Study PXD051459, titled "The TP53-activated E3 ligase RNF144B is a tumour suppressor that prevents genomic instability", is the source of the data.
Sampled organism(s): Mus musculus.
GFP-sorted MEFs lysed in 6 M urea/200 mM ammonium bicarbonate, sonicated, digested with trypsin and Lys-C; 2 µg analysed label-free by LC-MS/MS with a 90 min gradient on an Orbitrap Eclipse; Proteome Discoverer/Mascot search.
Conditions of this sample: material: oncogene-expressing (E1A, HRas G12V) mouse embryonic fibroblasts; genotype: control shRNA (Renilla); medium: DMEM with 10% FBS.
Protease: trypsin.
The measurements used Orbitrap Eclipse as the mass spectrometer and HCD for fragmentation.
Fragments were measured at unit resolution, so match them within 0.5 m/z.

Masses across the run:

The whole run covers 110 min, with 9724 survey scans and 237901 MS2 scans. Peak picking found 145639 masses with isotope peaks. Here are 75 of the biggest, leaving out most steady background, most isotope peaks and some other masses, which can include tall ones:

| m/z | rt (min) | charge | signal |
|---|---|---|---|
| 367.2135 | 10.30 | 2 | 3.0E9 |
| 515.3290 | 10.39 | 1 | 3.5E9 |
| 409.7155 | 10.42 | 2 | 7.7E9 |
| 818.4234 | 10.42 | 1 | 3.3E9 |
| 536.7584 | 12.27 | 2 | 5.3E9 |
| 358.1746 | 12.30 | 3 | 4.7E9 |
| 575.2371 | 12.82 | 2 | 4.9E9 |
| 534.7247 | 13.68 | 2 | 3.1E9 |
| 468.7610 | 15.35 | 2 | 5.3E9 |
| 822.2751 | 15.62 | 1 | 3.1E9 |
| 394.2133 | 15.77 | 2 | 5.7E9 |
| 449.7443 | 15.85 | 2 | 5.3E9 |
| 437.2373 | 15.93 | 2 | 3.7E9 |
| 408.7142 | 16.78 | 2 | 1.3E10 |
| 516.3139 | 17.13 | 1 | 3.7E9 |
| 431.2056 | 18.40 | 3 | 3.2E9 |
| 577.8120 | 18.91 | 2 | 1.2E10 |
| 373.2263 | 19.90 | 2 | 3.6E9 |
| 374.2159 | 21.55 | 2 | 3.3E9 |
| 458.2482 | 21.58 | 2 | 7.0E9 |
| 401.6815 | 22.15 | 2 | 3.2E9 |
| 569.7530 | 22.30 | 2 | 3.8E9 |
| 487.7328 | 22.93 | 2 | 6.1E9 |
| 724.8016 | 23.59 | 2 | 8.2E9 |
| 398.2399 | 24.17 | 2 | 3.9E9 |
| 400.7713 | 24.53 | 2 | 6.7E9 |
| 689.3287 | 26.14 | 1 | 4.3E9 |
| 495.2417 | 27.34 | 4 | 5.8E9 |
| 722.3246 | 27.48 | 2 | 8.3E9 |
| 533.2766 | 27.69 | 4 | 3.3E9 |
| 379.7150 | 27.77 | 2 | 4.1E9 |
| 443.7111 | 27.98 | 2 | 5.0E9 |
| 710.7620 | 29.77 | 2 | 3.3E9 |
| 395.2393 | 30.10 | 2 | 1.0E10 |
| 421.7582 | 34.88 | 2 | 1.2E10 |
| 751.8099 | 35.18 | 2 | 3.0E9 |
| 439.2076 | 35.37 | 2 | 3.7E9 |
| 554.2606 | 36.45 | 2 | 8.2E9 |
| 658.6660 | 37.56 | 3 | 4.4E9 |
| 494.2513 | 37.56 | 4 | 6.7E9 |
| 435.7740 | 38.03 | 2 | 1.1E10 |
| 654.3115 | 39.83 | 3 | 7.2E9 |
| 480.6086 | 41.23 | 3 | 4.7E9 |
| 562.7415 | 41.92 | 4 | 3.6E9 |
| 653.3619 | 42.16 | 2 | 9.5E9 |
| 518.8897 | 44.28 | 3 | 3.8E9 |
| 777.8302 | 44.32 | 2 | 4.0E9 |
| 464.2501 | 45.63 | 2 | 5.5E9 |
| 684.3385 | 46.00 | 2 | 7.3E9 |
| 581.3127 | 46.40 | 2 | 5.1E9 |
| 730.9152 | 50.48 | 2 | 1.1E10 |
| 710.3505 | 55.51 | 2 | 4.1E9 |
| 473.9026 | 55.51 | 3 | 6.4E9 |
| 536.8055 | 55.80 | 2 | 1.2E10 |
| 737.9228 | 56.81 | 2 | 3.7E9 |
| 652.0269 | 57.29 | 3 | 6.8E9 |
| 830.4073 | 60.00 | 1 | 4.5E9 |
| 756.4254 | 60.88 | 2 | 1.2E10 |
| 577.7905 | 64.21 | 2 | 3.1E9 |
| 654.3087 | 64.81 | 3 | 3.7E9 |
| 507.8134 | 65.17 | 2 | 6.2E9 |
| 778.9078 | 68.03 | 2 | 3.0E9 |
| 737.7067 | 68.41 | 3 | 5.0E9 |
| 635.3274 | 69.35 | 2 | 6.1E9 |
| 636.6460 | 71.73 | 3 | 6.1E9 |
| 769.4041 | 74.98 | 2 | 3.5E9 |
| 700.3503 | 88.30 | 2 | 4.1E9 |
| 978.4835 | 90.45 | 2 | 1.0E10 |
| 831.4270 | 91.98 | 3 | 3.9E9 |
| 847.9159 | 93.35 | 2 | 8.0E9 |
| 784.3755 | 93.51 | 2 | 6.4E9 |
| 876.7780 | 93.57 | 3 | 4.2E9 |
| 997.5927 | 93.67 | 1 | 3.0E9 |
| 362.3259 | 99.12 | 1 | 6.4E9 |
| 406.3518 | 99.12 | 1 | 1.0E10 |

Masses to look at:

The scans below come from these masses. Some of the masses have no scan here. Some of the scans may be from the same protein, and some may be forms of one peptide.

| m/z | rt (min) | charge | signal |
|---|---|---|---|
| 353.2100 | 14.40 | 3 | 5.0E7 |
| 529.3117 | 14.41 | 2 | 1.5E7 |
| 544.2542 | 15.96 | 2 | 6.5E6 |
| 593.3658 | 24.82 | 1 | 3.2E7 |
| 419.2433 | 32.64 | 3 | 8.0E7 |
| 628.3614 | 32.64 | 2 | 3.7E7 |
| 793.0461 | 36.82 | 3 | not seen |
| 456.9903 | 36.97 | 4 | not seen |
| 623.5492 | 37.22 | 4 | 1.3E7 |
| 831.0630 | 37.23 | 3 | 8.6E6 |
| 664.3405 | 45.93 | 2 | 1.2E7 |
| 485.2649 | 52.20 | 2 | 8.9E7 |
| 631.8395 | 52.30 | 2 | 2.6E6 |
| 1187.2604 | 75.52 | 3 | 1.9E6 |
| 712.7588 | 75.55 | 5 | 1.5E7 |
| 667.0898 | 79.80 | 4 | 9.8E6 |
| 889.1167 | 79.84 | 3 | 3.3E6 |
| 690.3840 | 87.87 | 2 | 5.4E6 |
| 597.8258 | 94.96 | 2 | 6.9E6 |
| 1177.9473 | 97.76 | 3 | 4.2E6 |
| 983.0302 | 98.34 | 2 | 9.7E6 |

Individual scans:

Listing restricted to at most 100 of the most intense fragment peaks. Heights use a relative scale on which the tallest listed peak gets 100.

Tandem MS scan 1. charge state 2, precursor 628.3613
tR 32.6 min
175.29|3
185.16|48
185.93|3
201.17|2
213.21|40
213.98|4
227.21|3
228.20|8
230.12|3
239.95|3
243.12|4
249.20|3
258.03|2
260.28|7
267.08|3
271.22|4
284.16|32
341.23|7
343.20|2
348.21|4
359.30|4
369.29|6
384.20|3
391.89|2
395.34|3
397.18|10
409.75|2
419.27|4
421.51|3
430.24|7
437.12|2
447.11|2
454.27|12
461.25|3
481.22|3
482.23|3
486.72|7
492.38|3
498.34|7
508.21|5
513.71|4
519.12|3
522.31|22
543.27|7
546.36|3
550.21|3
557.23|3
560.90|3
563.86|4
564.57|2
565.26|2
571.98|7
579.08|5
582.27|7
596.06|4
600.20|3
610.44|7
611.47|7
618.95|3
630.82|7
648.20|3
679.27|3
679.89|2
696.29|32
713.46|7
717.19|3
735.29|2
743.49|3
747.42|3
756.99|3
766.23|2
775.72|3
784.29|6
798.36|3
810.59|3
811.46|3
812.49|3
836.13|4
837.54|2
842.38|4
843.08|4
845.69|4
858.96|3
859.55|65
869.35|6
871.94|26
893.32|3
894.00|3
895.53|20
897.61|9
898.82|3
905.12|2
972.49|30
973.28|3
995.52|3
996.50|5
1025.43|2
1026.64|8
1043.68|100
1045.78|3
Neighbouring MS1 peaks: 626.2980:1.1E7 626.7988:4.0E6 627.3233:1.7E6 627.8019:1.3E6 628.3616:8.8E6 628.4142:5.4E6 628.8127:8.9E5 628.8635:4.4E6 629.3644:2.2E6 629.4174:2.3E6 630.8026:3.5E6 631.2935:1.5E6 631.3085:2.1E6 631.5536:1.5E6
Potential peptides:
1. LVALYNQGHIK | 99%
Source protein: Synaptic vesicle membrane protein VAT-1 homolog (Vat1, Q62465)
Peaks accounted for:
* 260.28 = y2
* 454.27 = y4
* 582.27 = y5
* 696.29 = y6
* 972.49 = y8
* 1043.68 = y9
* 522.31 = y9(2+)
* 213.21 = b2
* 284.16 = b3
* 996.50 = b9
* 185.16 = a2
* 369.29 = a4
* 397.18 = y3 or b4
* 859.55 = y7 or b8

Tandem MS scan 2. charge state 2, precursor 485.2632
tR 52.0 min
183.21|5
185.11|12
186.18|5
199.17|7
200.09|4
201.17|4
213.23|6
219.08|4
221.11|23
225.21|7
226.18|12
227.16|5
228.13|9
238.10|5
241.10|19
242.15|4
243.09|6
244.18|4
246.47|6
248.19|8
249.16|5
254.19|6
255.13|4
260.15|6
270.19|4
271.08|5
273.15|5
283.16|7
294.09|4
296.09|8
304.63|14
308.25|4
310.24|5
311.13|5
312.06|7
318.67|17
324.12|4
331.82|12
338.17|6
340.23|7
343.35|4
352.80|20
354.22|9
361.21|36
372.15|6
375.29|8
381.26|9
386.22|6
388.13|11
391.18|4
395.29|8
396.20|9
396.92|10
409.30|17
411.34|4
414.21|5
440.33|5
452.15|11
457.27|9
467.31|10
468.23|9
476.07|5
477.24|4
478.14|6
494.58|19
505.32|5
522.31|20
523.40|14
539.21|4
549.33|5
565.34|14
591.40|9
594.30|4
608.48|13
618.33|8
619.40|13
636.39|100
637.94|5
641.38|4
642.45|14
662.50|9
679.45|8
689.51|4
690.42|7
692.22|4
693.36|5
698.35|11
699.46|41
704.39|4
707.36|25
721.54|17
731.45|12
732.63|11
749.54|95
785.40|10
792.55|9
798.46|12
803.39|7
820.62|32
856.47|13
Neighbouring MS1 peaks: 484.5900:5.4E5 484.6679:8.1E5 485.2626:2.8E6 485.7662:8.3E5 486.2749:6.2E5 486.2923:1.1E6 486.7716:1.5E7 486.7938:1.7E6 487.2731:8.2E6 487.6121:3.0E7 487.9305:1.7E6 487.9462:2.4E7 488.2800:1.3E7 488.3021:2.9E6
Potential peptides:
1. LASHLNLAM | 99%
Source protein: Peptidyl-prolyl cis-trans isomerase FKBP4 (Fkbp4, P30416)
Peaks accounted for:
* 221.11 = y2
* 698.35 = y6
* 785.40 = y7
* 856.47 = y8
* 185.11 = b2
* 409.30 = b4
* 522.31 = b5
* 636.39 = b6
* 749.54 = b7
* 820.62 = b8
* 254.19 = b3-H2O
* 391.18 = b4-H2O
* 618.33 = b6-H2O
* 619.40 = b6-NH3
* 731.45 = b7-H2O
* 381.26 = a4
* 792.55 = a8

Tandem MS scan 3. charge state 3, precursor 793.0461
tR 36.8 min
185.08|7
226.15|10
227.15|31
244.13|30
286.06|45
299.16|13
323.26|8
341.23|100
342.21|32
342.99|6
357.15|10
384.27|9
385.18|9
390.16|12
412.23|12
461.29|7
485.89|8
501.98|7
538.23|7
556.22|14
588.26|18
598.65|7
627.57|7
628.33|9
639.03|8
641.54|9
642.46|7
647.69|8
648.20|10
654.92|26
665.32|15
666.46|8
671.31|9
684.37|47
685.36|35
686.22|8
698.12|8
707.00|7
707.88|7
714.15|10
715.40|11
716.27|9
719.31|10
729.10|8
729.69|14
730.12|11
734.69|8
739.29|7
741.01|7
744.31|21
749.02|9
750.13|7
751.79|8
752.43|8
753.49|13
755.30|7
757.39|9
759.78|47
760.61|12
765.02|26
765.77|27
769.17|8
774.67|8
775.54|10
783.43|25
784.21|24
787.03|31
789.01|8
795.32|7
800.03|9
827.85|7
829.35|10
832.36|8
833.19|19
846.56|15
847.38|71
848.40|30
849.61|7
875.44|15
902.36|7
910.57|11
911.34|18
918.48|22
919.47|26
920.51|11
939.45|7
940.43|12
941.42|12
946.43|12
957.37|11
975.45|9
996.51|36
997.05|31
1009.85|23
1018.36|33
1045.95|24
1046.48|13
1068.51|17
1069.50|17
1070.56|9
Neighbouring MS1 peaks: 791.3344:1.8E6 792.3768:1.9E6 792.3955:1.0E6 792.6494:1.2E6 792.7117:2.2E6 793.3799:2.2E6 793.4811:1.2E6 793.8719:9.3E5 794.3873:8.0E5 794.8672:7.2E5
Potential peptides:
1. VGEVCHITCKPEYAYGAAGSPPK | 99%
Source protein: Peptidyl-prolyl cis-trans isomerase FKBP4 (Fkbp4, P30416)
Peaks accounted for:
* 244.13 = y2
* 341.23 = y3
* 556.22 = y6
* 684.37 = y8
* 847.38 = y9
* 918.48 = y10
* 997.05 = y19(2+)
* 1046.48 = y20(2+)
* 286.06 = b3
* 765.77 = b14(2+)
* 911.34 = b17(2+)
* 975.45 = b19(2+)
* 226.15 = y2-H2O
* 227.15 = y2-NH3
* 323.26 = y3-H2O
* 538.23 = y6-H2O
* 829.35 = y9-H2O
* 902.36 = b17-H2O(2+)
* 357.15 = a4
* 787.03 = prec-H2O(3+)
* 848.40 = y9 13C

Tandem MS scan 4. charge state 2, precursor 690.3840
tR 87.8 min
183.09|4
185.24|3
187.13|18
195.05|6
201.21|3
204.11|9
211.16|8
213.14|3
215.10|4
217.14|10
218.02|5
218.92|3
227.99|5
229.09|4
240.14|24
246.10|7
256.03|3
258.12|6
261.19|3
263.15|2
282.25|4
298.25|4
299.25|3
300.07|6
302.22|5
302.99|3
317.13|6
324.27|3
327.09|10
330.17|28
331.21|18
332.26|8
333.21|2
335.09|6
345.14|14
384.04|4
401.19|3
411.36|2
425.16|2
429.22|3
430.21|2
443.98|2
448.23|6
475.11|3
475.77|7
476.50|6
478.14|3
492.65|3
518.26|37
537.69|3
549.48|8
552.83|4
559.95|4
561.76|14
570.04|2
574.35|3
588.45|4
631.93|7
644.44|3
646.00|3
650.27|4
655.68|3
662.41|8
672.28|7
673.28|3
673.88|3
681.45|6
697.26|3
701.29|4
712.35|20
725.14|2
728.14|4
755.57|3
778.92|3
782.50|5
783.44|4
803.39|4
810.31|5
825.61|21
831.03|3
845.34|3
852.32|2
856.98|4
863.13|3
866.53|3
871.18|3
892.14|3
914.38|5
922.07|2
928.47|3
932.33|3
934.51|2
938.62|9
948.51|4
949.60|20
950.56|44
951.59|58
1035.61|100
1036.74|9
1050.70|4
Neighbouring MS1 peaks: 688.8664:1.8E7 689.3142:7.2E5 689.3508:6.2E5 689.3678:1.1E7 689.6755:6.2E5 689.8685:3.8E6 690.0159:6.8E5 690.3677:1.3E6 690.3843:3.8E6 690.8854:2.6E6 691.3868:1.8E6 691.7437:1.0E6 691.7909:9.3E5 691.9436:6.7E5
Potential peptides:
1. VSASPLLYTLMGK | 99%
Source protein: Transferrin receptor protein 1 (Tfrc, Q62351)
Peaks accounted for:
* 204.11 = y2
* 448.23 = y4
* 712.35 = y6
* 825.61 = y7
* 938.62 = y8
* 1035.61 = y9
* 518.26 = y9(2+)
* 561.76 = y10(2+)
* 187.13 = b2
* 258.12 = b3
* 345.14 = b4
* 240.14 = b3-H2O
* 327.09 = b4-H2O
* 1036.74 = y9 13C

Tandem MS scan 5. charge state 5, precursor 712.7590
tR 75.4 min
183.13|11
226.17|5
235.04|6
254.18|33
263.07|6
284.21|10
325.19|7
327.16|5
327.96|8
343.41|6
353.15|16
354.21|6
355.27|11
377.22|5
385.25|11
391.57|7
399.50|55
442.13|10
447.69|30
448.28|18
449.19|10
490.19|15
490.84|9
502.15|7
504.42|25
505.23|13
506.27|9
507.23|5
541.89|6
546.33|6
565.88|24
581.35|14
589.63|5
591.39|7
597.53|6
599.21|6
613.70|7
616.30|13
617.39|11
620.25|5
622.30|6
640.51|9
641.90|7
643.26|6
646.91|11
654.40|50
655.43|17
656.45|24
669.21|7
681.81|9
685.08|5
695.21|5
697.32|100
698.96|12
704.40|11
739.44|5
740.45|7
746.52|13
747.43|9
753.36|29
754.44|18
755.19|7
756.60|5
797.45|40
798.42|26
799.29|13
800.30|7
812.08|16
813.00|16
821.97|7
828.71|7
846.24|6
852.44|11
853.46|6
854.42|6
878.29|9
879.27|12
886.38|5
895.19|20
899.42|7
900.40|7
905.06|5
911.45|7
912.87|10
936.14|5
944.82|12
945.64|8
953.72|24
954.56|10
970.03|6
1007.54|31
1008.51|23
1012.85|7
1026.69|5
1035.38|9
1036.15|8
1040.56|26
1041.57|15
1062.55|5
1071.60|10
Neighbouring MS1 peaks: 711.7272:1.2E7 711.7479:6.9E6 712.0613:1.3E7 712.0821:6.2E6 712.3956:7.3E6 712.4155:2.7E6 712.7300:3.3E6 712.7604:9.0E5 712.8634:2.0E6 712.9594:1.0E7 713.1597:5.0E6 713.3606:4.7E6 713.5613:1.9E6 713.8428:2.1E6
Potential peptides:
1. RPHDYQPLPGMSENPSVYVPGVVSTVVPDSAHK | 99%
Source protein: Splicing factor U2AF 65 kDa subunit (U2af2, P26369)
Peaks accounted for:
* 284.21 = y2
* 355.27 = y3
* 442.13 = y4
* 654.40 = y6
* 753.36 = y7
* 852.44 = y8
* 1040.56 = y10
* 697.32 = y14(2+)
* 254.18 = b2
* 669.21 = b5
* 797.45 = b6
* 399.50 = b6(2+)
* 447.69 = b7(2+)
* 1007.54 = b8
* 504.42 = b8(2+)
* 581.35 = b10(2+)
* 812.08 = b14(2+)
* 1035.38 = b18(2+)
* 226.17 = a2
* 646.91 = b11(2+) or y19(3+)
* 953.72 = b17(2+) or y9
* 655.43 = y6 13C
* 754.44 = y7 13C
* 798.42 = b6 13C
* 853.46 = y8 13C
* 1008.51 = b8 13C
* 1041.57 = y10 13C

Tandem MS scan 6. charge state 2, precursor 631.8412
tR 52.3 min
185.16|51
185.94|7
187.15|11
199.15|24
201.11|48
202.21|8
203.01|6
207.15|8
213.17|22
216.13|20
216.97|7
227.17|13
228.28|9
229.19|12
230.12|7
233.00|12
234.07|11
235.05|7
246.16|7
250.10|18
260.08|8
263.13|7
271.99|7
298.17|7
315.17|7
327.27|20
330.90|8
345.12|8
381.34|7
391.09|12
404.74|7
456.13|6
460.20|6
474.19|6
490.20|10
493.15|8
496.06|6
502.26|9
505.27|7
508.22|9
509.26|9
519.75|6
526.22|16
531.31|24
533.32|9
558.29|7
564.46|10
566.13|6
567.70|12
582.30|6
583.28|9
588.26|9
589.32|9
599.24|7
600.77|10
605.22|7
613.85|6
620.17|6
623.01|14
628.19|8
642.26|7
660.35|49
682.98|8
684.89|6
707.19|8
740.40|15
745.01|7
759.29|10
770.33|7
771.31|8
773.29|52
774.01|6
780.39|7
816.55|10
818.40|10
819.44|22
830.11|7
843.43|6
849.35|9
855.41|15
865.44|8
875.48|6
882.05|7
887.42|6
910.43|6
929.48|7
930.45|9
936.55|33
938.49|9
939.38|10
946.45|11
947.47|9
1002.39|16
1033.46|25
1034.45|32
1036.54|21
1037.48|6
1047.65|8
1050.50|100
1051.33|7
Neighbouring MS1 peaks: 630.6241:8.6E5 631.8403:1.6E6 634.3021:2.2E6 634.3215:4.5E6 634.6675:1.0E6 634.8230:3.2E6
Potential peptides:
1. VINYLEGEAVR | 99%
Source protein: PMS1 homolog 1, mismatch repair system component (Pms1, Q8K119)
Peaks accounted for:
* 345.12 = y3
* 474.19 = y4
* 531.31 = y5
* 660.35 = y6
* 773.29 = y7
* 936.55 = y8
* 1050.50 = y9
* 582.30 = y10(2+)
* 213.17 = b2
* 327.27 = b3
* 490.20 = b4
* 642.26 = y6-H2O
* 185.16 = a2
* 623.01 = prec-H2O(2+)
* 1051.33 = y9 13C

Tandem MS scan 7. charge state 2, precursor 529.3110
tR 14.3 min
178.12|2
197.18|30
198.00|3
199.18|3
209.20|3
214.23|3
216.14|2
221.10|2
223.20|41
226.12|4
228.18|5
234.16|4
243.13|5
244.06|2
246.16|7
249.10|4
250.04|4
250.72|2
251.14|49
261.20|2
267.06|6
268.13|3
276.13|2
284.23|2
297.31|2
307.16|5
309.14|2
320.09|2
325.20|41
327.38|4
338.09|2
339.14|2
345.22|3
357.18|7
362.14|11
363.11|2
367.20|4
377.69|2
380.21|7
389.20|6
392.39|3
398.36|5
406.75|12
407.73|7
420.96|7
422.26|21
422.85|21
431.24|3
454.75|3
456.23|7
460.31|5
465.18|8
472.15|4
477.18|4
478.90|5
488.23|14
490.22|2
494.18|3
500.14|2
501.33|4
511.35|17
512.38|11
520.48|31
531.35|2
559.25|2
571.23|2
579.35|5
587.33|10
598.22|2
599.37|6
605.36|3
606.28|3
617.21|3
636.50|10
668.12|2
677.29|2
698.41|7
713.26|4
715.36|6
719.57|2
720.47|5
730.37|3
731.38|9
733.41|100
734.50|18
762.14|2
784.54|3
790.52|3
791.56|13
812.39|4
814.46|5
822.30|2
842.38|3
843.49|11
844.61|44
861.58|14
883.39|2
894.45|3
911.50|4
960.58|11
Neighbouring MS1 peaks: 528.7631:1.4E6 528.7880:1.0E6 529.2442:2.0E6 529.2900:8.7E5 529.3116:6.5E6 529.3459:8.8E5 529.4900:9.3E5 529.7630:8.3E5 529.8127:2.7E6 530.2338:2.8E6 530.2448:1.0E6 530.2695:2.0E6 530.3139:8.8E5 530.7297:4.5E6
Potential peptides:
1. PVQPGPHVVK | 99%
Source protein: Filamin-B (Flnb, Q80X90)
Peaks accounted for:
* 246.16 = y2
* 345.22 = y3
* 579.35 = y5
* 636.50 = y6
* 733.41 = y7
* 861.58 = y8
* 960.58 = y9
* 197.18 = b2
* 325.20 = b3
* 422.26 = b4
* 812.39 = b8
* 406.75 = b8(2+)
* 911.50 = b9
* 228.18 = y2-H2O
* 843.49 = y8-H2O
* 307.16 = b3-H2O
* 297.31 = a3
* 520.48 = prec-H2O(2+)
* 734.50 = y7 13C

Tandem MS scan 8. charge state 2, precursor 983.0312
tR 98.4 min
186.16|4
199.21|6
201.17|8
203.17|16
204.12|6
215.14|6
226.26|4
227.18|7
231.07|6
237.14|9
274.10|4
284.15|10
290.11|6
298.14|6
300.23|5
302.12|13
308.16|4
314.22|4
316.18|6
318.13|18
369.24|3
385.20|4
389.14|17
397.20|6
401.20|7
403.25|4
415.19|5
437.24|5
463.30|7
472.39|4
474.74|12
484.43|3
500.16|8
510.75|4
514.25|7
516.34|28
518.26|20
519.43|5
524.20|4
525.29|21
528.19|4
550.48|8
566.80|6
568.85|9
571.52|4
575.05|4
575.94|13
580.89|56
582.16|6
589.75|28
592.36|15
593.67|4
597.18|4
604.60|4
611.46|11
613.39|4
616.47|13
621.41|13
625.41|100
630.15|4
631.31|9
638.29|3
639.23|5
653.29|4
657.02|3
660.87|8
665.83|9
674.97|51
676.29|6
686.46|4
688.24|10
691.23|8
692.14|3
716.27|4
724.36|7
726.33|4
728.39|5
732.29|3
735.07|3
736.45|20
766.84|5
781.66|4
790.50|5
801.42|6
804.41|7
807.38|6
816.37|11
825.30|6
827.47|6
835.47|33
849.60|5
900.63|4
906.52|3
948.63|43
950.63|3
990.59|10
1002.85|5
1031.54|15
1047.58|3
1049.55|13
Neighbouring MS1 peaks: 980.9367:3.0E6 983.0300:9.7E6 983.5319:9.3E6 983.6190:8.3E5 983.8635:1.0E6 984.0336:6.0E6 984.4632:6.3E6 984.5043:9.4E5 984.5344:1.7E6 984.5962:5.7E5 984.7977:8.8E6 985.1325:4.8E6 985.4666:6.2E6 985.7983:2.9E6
Potential peptides:
1. VHAELADVLTEAVVDSILA | 99%
Source protein: T-complex protein 1 subunit zeta (Cct6a, P80317)
Peaks accounted for:
* 203.17 = y2
* 316.18 = y3
* 403.25 = y4
* 518.26 = y5
* 237.14 = b2
* 308.16 = b3
* 437.24 = b4
* 550.48 = b5
* 621.41 = b6
* 736.45 = b7
* 835.47 = b8
* 948.63 = b9
* 1049.55 = b10
* 525.29 = b10(2+)
* 625.41 = b12(2+)
* 674.97 = b13(2+)
* 290.11 = b3-H2O
* 1031.54 = b10-H2O
* 580.89 = b11-H2O(2+)
* 807.38 = a8
* 519.43 = y5 13C

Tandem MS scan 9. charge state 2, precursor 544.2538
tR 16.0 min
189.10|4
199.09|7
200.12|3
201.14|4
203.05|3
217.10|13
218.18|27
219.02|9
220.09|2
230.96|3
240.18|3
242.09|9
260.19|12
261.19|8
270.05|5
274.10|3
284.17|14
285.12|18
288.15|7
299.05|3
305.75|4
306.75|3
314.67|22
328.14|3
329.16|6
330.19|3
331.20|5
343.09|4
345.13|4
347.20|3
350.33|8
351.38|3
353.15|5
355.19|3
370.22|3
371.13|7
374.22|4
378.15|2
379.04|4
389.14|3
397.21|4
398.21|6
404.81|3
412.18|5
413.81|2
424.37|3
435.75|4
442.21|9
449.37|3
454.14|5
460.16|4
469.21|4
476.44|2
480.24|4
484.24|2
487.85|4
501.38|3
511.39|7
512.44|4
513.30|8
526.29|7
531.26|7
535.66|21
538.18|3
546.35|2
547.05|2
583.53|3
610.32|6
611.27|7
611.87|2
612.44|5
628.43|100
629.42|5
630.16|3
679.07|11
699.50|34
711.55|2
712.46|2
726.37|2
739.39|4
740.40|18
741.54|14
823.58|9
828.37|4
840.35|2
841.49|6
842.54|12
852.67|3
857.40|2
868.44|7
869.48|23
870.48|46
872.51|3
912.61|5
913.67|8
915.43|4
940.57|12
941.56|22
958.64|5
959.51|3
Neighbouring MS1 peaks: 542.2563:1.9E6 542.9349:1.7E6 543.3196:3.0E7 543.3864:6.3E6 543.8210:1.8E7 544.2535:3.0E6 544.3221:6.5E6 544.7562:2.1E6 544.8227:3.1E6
Potential peptides:
1. GDSEAPGEVAR | 99%
Source protein: E3 ubiquitin-protein ligase BRE1B (Rnf40, Q3U319)
Peaks accounted for:
* 628.43 = y6
* 699.50 = y7
* 260.19 = b3
* 389.14 = b4
* 842.54 = b9
* 513.30 = y5-H2O
* 242.09 = b3-H2O
* 371.13 = b4-H2O
* 442.21 = b5-H2O
* 535.66 = prec-H2O(2+)
* 629.42 = y6 13C

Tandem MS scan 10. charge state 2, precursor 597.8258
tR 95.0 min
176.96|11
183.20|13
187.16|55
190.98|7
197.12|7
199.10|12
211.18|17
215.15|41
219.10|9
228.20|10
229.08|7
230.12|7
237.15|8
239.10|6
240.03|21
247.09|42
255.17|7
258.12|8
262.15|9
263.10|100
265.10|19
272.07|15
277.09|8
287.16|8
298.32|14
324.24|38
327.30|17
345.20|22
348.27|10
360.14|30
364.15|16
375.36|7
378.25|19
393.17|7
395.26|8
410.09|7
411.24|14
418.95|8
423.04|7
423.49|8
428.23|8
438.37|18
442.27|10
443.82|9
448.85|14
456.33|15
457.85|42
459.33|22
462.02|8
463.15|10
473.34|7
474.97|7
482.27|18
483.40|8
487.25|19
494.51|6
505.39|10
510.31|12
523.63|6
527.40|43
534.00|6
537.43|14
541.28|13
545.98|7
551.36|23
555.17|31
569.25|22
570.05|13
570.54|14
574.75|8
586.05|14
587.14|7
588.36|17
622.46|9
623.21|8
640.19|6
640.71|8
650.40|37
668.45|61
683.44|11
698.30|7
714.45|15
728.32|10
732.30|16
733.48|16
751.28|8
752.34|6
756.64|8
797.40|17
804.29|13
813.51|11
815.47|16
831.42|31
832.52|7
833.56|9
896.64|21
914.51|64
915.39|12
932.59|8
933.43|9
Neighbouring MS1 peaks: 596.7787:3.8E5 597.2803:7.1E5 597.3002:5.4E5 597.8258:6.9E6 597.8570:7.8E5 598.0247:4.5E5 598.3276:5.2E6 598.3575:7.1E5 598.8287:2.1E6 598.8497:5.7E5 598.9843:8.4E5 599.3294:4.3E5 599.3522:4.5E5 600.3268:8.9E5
Compared with scan 4, the neutral mass is about 185.12 Da lighter. The peaks in common include that scan's b2, b3 and b4. Moved by the same mass: that scan's y4 to 263.10 (y2 here), y6 to 527.40 (y4 here).
Potential peptides:
1. VSASPLLYTLM | 99%
Source protein: Transferrin receptor protein 1 (Tfrc, Q62351)
Peaks accounted for:
* 263.10 = y2
* 364.15 = y3
* 527.40 = y4
* 187.16 = b2
* 258.12 = b3
* 345.20 = b4
* 442.27 = b5
* 555.17 = b6
* 668.45 = b7
* 831.42 = b8
* 932.59 = b9
* 240.03 = b3-H2O
* 327.30 = b4-H2O
* 650.40 = b7-H2O
* 813.51 = b8-H2O
* 914.51 = b9-H2O
* 230.12 = a3
* 915.39 = b9-H2O 13C

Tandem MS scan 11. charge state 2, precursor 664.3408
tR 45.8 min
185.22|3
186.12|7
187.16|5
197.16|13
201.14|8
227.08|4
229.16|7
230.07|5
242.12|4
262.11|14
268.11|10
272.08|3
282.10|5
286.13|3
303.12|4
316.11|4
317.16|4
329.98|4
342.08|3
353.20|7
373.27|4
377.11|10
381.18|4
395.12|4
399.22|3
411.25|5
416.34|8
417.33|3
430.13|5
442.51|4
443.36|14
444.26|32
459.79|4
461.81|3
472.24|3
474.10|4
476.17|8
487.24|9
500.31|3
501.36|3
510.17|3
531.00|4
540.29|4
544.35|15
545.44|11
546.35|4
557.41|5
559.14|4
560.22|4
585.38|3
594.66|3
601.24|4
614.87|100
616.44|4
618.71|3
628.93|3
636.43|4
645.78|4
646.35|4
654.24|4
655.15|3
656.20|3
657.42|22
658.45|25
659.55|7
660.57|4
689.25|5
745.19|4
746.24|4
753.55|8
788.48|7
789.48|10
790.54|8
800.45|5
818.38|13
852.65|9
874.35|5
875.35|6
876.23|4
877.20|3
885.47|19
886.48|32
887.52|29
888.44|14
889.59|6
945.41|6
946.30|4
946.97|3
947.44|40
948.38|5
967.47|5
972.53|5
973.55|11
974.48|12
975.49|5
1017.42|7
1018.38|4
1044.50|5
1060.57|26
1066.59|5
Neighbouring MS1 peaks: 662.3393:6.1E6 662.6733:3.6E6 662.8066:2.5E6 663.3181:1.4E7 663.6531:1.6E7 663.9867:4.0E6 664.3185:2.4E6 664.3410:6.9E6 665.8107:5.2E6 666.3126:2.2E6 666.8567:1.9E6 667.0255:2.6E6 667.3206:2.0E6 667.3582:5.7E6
Potential peptides:
1. VPAIEENVVDDK | 99%
Source protein: CREB-regulated transcription coactivator 2 (Crtc2, Q3U182)
Peaks accounted for:
* 262.11 = y2
* 377.11 = y3
* 476.17 = y4
* 818.38 = y7
* 947.44 = y8
* 1060.57 = y9
* 614.87 = y11(2+)
* 197.16 = b2
* 268.11 = b3
* 381.18 = b4
* 1066.59 = b10
* 800.45 = y7-H2O
* 948.38 = y8 13C

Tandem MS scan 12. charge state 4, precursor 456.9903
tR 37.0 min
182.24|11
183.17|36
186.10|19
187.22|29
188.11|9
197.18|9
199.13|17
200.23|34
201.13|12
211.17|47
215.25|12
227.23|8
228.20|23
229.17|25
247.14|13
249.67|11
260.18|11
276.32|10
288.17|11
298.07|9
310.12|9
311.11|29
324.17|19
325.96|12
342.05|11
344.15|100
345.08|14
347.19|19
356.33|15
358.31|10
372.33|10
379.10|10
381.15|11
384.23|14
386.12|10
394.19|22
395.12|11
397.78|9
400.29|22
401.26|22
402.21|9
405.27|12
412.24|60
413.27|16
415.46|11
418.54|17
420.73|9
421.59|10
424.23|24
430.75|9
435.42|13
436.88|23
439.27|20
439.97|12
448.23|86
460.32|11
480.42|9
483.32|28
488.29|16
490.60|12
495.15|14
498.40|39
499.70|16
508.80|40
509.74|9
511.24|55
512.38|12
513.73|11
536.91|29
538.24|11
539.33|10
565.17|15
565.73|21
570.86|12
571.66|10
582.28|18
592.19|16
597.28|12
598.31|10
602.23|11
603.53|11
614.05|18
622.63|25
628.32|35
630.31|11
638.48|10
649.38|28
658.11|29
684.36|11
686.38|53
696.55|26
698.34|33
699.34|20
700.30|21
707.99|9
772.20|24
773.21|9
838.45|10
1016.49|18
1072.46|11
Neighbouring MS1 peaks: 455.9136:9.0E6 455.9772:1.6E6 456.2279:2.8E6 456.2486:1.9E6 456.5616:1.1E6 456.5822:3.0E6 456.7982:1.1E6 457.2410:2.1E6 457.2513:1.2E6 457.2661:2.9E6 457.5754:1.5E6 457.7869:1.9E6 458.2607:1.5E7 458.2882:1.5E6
Potential peptides:
1. RAPSVANIGSHC(cam)DLSLK | 99%
Source protein: Filamin-A (Flna, Q8BTM8)
Peaks accounted for:
* 260.18 = y2
* 347.19 = y3
* 460.32 = y4
* 480.42 = y8(2+)
* 1016.49 = y9
* 508.80 = y9(2+)
* 622.63 = y11(2+)
* 658.11 = y12(2+)
* 228.20 = b2
* 412.24 = b4
* 511.24 = b5
* 582.28 = b6
* 696.55 = b7
* 405.27 = b8(2+)
* 211.17 = b2-NH3
* 200.23 = a2
* 413.27 = b4 13C
* 512.38 = b5 13C

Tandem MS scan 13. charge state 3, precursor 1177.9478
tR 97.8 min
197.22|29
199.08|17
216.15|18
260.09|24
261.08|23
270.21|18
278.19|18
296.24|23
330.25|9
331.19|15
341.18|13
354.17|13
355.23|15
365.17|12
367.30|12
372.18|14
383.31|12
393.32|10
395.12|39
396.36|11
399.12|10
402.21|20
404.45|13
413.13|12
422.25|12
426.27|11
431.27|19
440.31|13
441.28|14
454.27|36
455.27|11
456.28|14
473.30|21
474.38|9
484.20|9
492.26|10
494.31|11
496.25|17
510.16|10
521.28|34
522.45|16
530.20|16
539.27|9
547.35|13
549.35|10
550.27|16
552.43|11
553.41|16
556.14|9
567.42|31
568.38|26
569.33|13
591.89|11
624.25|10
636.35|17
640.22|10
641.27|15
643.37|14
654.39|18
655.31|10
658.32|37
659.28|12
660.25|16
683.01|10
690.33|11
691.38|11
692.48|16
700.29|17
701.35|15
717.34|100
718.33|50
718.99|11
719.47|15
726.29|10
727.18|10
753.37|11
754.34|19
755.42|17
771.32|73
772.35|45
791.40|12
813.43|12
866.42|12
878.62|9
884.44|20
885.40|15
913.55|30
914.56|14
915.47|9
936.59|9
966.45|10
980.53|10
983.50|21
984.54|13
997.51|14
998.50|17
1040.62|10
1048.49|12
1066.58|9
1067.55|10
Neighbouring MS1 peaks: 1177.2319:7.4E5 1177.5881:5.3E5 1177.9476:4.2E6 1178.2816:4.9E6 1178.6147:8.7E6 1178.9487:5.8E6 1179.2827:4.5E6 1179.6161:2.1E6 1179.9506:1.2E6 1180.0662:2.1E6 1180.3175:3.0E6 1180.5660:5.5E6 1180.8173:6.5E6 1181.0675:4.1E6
Potential peptides:
1. AMQAAGQIPATALLPTMTPDGLAVTPTPVPVVGSQM | 90%
Source protein: Splicing factor U2AF 65 kDa subunit (U2af2, P26369)
Peaks accounted for:
* 278.19 = y2
* 365.17 = y3
* 422.25 = y4
* 521.28 = y5
* 717.34 = y7
* 913.55 = y9
* 331.19 = b3
* 402.21 = b4
* 473.30 = b5
* 530.20 = b6
* 658.32 = b7
* 771.32 = b8
* 1040.62 = b11
* 260.09 = y2-H2O
* 997.51 = y10-NH3
* 641.27 = b7-NH3
* 753.37 = b8-H2O
* 474.38 = b5 13C
* 659.28 = b7 13C
* 718.33 = y7 13C
* 772.35 = b8 13C
* 914.56 = y9 13C

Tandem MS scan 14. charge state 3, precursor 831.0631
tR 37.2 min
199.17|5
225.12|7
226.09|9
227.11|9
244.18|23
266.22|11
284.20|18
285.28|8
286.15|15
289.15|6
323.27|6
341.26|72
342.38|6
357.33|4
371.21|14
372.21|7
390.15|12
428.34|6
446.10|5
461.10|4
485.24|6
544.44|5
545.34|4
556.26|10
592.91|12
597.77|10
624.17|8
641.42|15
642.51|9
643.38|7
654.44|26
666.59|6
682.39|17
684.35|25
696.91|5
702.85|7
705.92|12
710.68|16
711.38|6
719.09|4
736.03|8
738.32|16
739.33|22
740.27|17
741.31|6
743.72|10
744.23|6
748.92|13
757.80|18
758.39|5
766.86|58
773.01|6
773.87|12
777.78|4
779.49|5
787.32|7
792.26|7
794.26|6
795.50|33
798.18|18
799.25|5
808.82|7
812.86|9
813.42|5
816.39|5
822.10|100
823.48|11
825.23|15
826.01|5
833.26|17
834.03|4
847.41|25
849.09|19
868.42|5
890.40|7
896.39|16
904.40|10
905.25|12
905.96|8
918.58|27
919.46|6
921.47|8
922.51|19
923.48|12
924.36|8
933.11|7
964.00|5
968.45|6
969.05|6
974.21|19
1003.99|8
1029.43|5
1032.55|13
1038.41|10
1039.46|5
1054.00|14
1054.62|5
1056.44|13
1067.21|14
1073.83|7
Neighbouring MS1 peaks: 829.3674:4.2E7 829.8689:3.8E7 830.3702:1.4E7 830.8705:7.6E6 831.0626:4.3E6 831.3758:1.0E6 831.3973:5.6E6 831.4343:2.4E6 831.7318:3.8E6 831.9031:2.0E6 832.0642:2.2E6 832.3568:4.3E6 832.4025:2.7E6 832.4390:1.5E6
Against scan 3, this peptide measures about 114.05 Da heavier. The peaks in common include scan 3's b3, y2, y3, y6, y8, y9 and y10. Moved by the same mass, divided by the ion's charge: scan 3's b17(2+) to 968.45, b19(2+) to 1032.55, y19(2+) to 1054.00.
Potential peptides:
1. VGEVC(cam)HITC(cam)KPEYAYGAAGSPPK | 99%
Source protein: Peptidyl-prolyl cis-trans isomerase FKBP4 (Fkbp4, P30416)
Peaks accounted for:
* 244.18 = y2
* 341.26 = y3
* 428.34 = y4
* 485.24 = y5
* 556.26 = y6
* 684.35 = y8
* 847.41 = y9
* 918.58 = y10
* 654.44 = y13(2+)
* 849.09 = y16(2+)
* 974.21 = y18(2+)
* 1054.00 = y19(2+)
* 286.15 = b3
* 682.39 = b6
* 795.50 = b7
* 896.39 = b8
* 1056.44 = b9
* 592.91 = b10(2+)
* 641.42 = b11(2+)
* 705.92 = b12(2+)
* 904.40 = b15(2+)
* 933.11 = b16(2+)
* 968.45 = b17(2+)
* 1003.99 = b18(2+)
* 1032.55 = b19(2+)
* 227.11 = y2-NH3
* 825.23 = prec-H2O(3+)
* 919.46 = y10 13C

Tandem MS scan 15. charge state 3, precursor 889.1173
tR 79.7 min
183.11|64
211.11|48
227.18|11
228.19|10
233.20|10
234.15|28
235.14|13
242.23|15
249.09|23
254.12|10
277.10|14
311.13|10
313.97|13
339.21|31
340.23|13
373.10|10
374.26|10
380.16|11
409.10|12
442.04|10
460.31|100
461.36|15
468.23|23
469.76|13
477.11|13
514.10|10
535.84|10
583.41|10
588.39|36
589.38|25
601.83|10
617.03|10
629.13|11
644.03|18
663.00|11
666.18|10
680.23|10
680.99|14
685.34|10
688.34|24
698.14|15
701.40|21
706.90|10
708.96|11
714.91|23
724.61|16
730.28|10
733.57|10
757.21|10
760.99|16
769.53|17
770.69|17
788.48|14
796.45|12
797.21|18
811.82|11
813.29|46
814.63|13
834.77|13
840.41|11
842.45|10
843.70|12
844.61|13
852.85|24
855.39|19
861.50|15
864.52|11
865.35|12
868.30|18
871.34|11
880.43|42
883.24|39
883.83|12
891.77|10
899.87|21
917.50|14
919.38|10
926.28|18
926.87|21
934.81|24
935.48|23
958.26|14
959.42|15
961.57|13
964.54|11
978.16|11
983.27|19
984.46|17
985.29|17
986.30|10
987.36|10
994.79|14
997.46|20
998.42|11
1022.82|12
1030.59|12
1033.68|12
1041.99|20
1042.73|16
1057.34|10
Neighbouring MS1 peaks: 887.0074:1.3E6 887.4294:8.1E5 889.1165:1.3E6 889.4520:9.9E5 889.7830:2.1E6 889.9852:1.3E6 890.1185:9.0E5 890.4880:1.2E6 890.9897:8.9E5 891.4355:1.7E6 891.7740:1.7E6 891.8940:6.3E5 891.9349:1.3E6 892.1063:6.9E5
Potential peptides:
1. PLQEDDVAEIQHAEEFLIKPESK | 99%
Source protein: H/ACA ribonucleoprotein complex subunit DKC1 (Dkc1, Q9ESX5)
Peaks accounted for:
* 234.15 = y2
* 460.31 = y4
* 588.39 = y5
* 701.40 = y6
* 961.57 = y8
* 211.11 = b2
* 339.21 = b3
* 468.23 = b4
* 997.46 = b9
* 688.34 = b12(2+)
* 788.48 = b14(2+)
* 852.85 = b15(2+)
* 983.27 = b17(2+)
* 796.45 = y7-H2O
* 183.11 = a2
* 883.24 = prec-H2O(3+)
* 461.36 = y4 13C
* 998.42 = b9 13C

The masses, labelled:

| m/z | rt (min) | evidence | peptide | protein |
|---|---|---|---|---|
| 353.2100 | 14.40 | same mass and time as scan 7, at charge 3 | PVQPGPHVVK | Flnb |
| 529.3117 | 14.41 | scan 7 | PVQPGPHVVK | Flnb |
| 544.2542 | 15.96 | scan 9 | GDSEAPGEVAR | Rnf40 |
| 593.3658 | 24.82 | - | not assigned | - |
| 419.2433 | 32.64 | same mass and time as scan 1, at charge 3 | LVALYNQGHIK | Vat1 |
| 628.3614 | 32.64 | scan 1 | LVALYNQGHIK | Vat1 |
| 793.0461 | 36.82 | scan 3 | VGEVCHITCKPEYAYGAAGSPPK | Fkbp4 |
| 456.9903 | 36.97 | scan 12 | RAPSVANIGSHC(cam)DLSLK | Flna |
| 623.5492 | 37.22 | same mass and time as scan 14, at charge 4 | VGEVC(cam)HITC(cam)KPEYAYGAAGSPPK | Fkbp4 |
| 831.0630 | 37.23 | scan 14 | VGEVC(cam)HITC(cam)KPEYAYGAAGSPPK | Fkbp4 |
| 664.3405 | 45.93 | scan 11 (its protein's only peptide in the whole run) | VPAIEENVVDDK | Crtc2 (rests on one peptide) |
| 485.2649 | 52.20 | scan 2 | LASHLNLAM | Fkbp4 |
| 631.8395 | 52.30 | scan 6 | VINYLEGEAVR | Pms1 |
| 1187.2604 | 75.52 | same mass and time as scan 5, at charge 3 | RPHDYQPLPGMSENPSVYVPGVVSTVVPDSAHK | U2af2 |
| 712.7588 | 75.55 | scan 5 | RPHDYQPLPGMSENPSVYVPGVVSTVVPDSAHK | U2af2 |
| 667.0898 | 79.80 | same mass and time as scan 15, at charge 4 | PLQEDDVAEIQHAEEFLIKPESK | Dkc1 |
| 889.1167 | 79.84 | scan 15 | PLQEDDVAEIQHAEEFLIKPESK | Dkc1 |
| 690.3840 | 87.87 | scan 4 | VSASPLLYTLMGK | Tfrc |
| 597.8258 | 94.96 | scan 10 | VSASPLLYTLM | Tfrc |
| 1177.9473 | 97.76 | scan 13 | AMQAAGQIPATALLPTMTPDGLAVTPTPVPVVGSQM | U2af2 |
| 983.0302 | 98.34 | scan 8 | VHAELADVLTEAVVDSILA | Cct6a |

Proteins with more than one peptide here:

- Scans 2, 3 and 14: 2 peptides of Peptidyl-prolyl cis-trans isomerase FKBP4 (Fkbp4, P30416). These scans cover residues 99-121 and 319-327 of its 458 residues.
- Scans 4 and 10: 2 peptides of Transferrin receptor protein 1 (Tfrc, Q62351). These scans cover residues 499-511 of its 763 residues.
- Scans 5 and 13: 2 peptides of Splicing factor U2AF 65 kDa subunit (U2af2, P26369). These scans cover residues 109-144 and 228-260 of its 475 residues.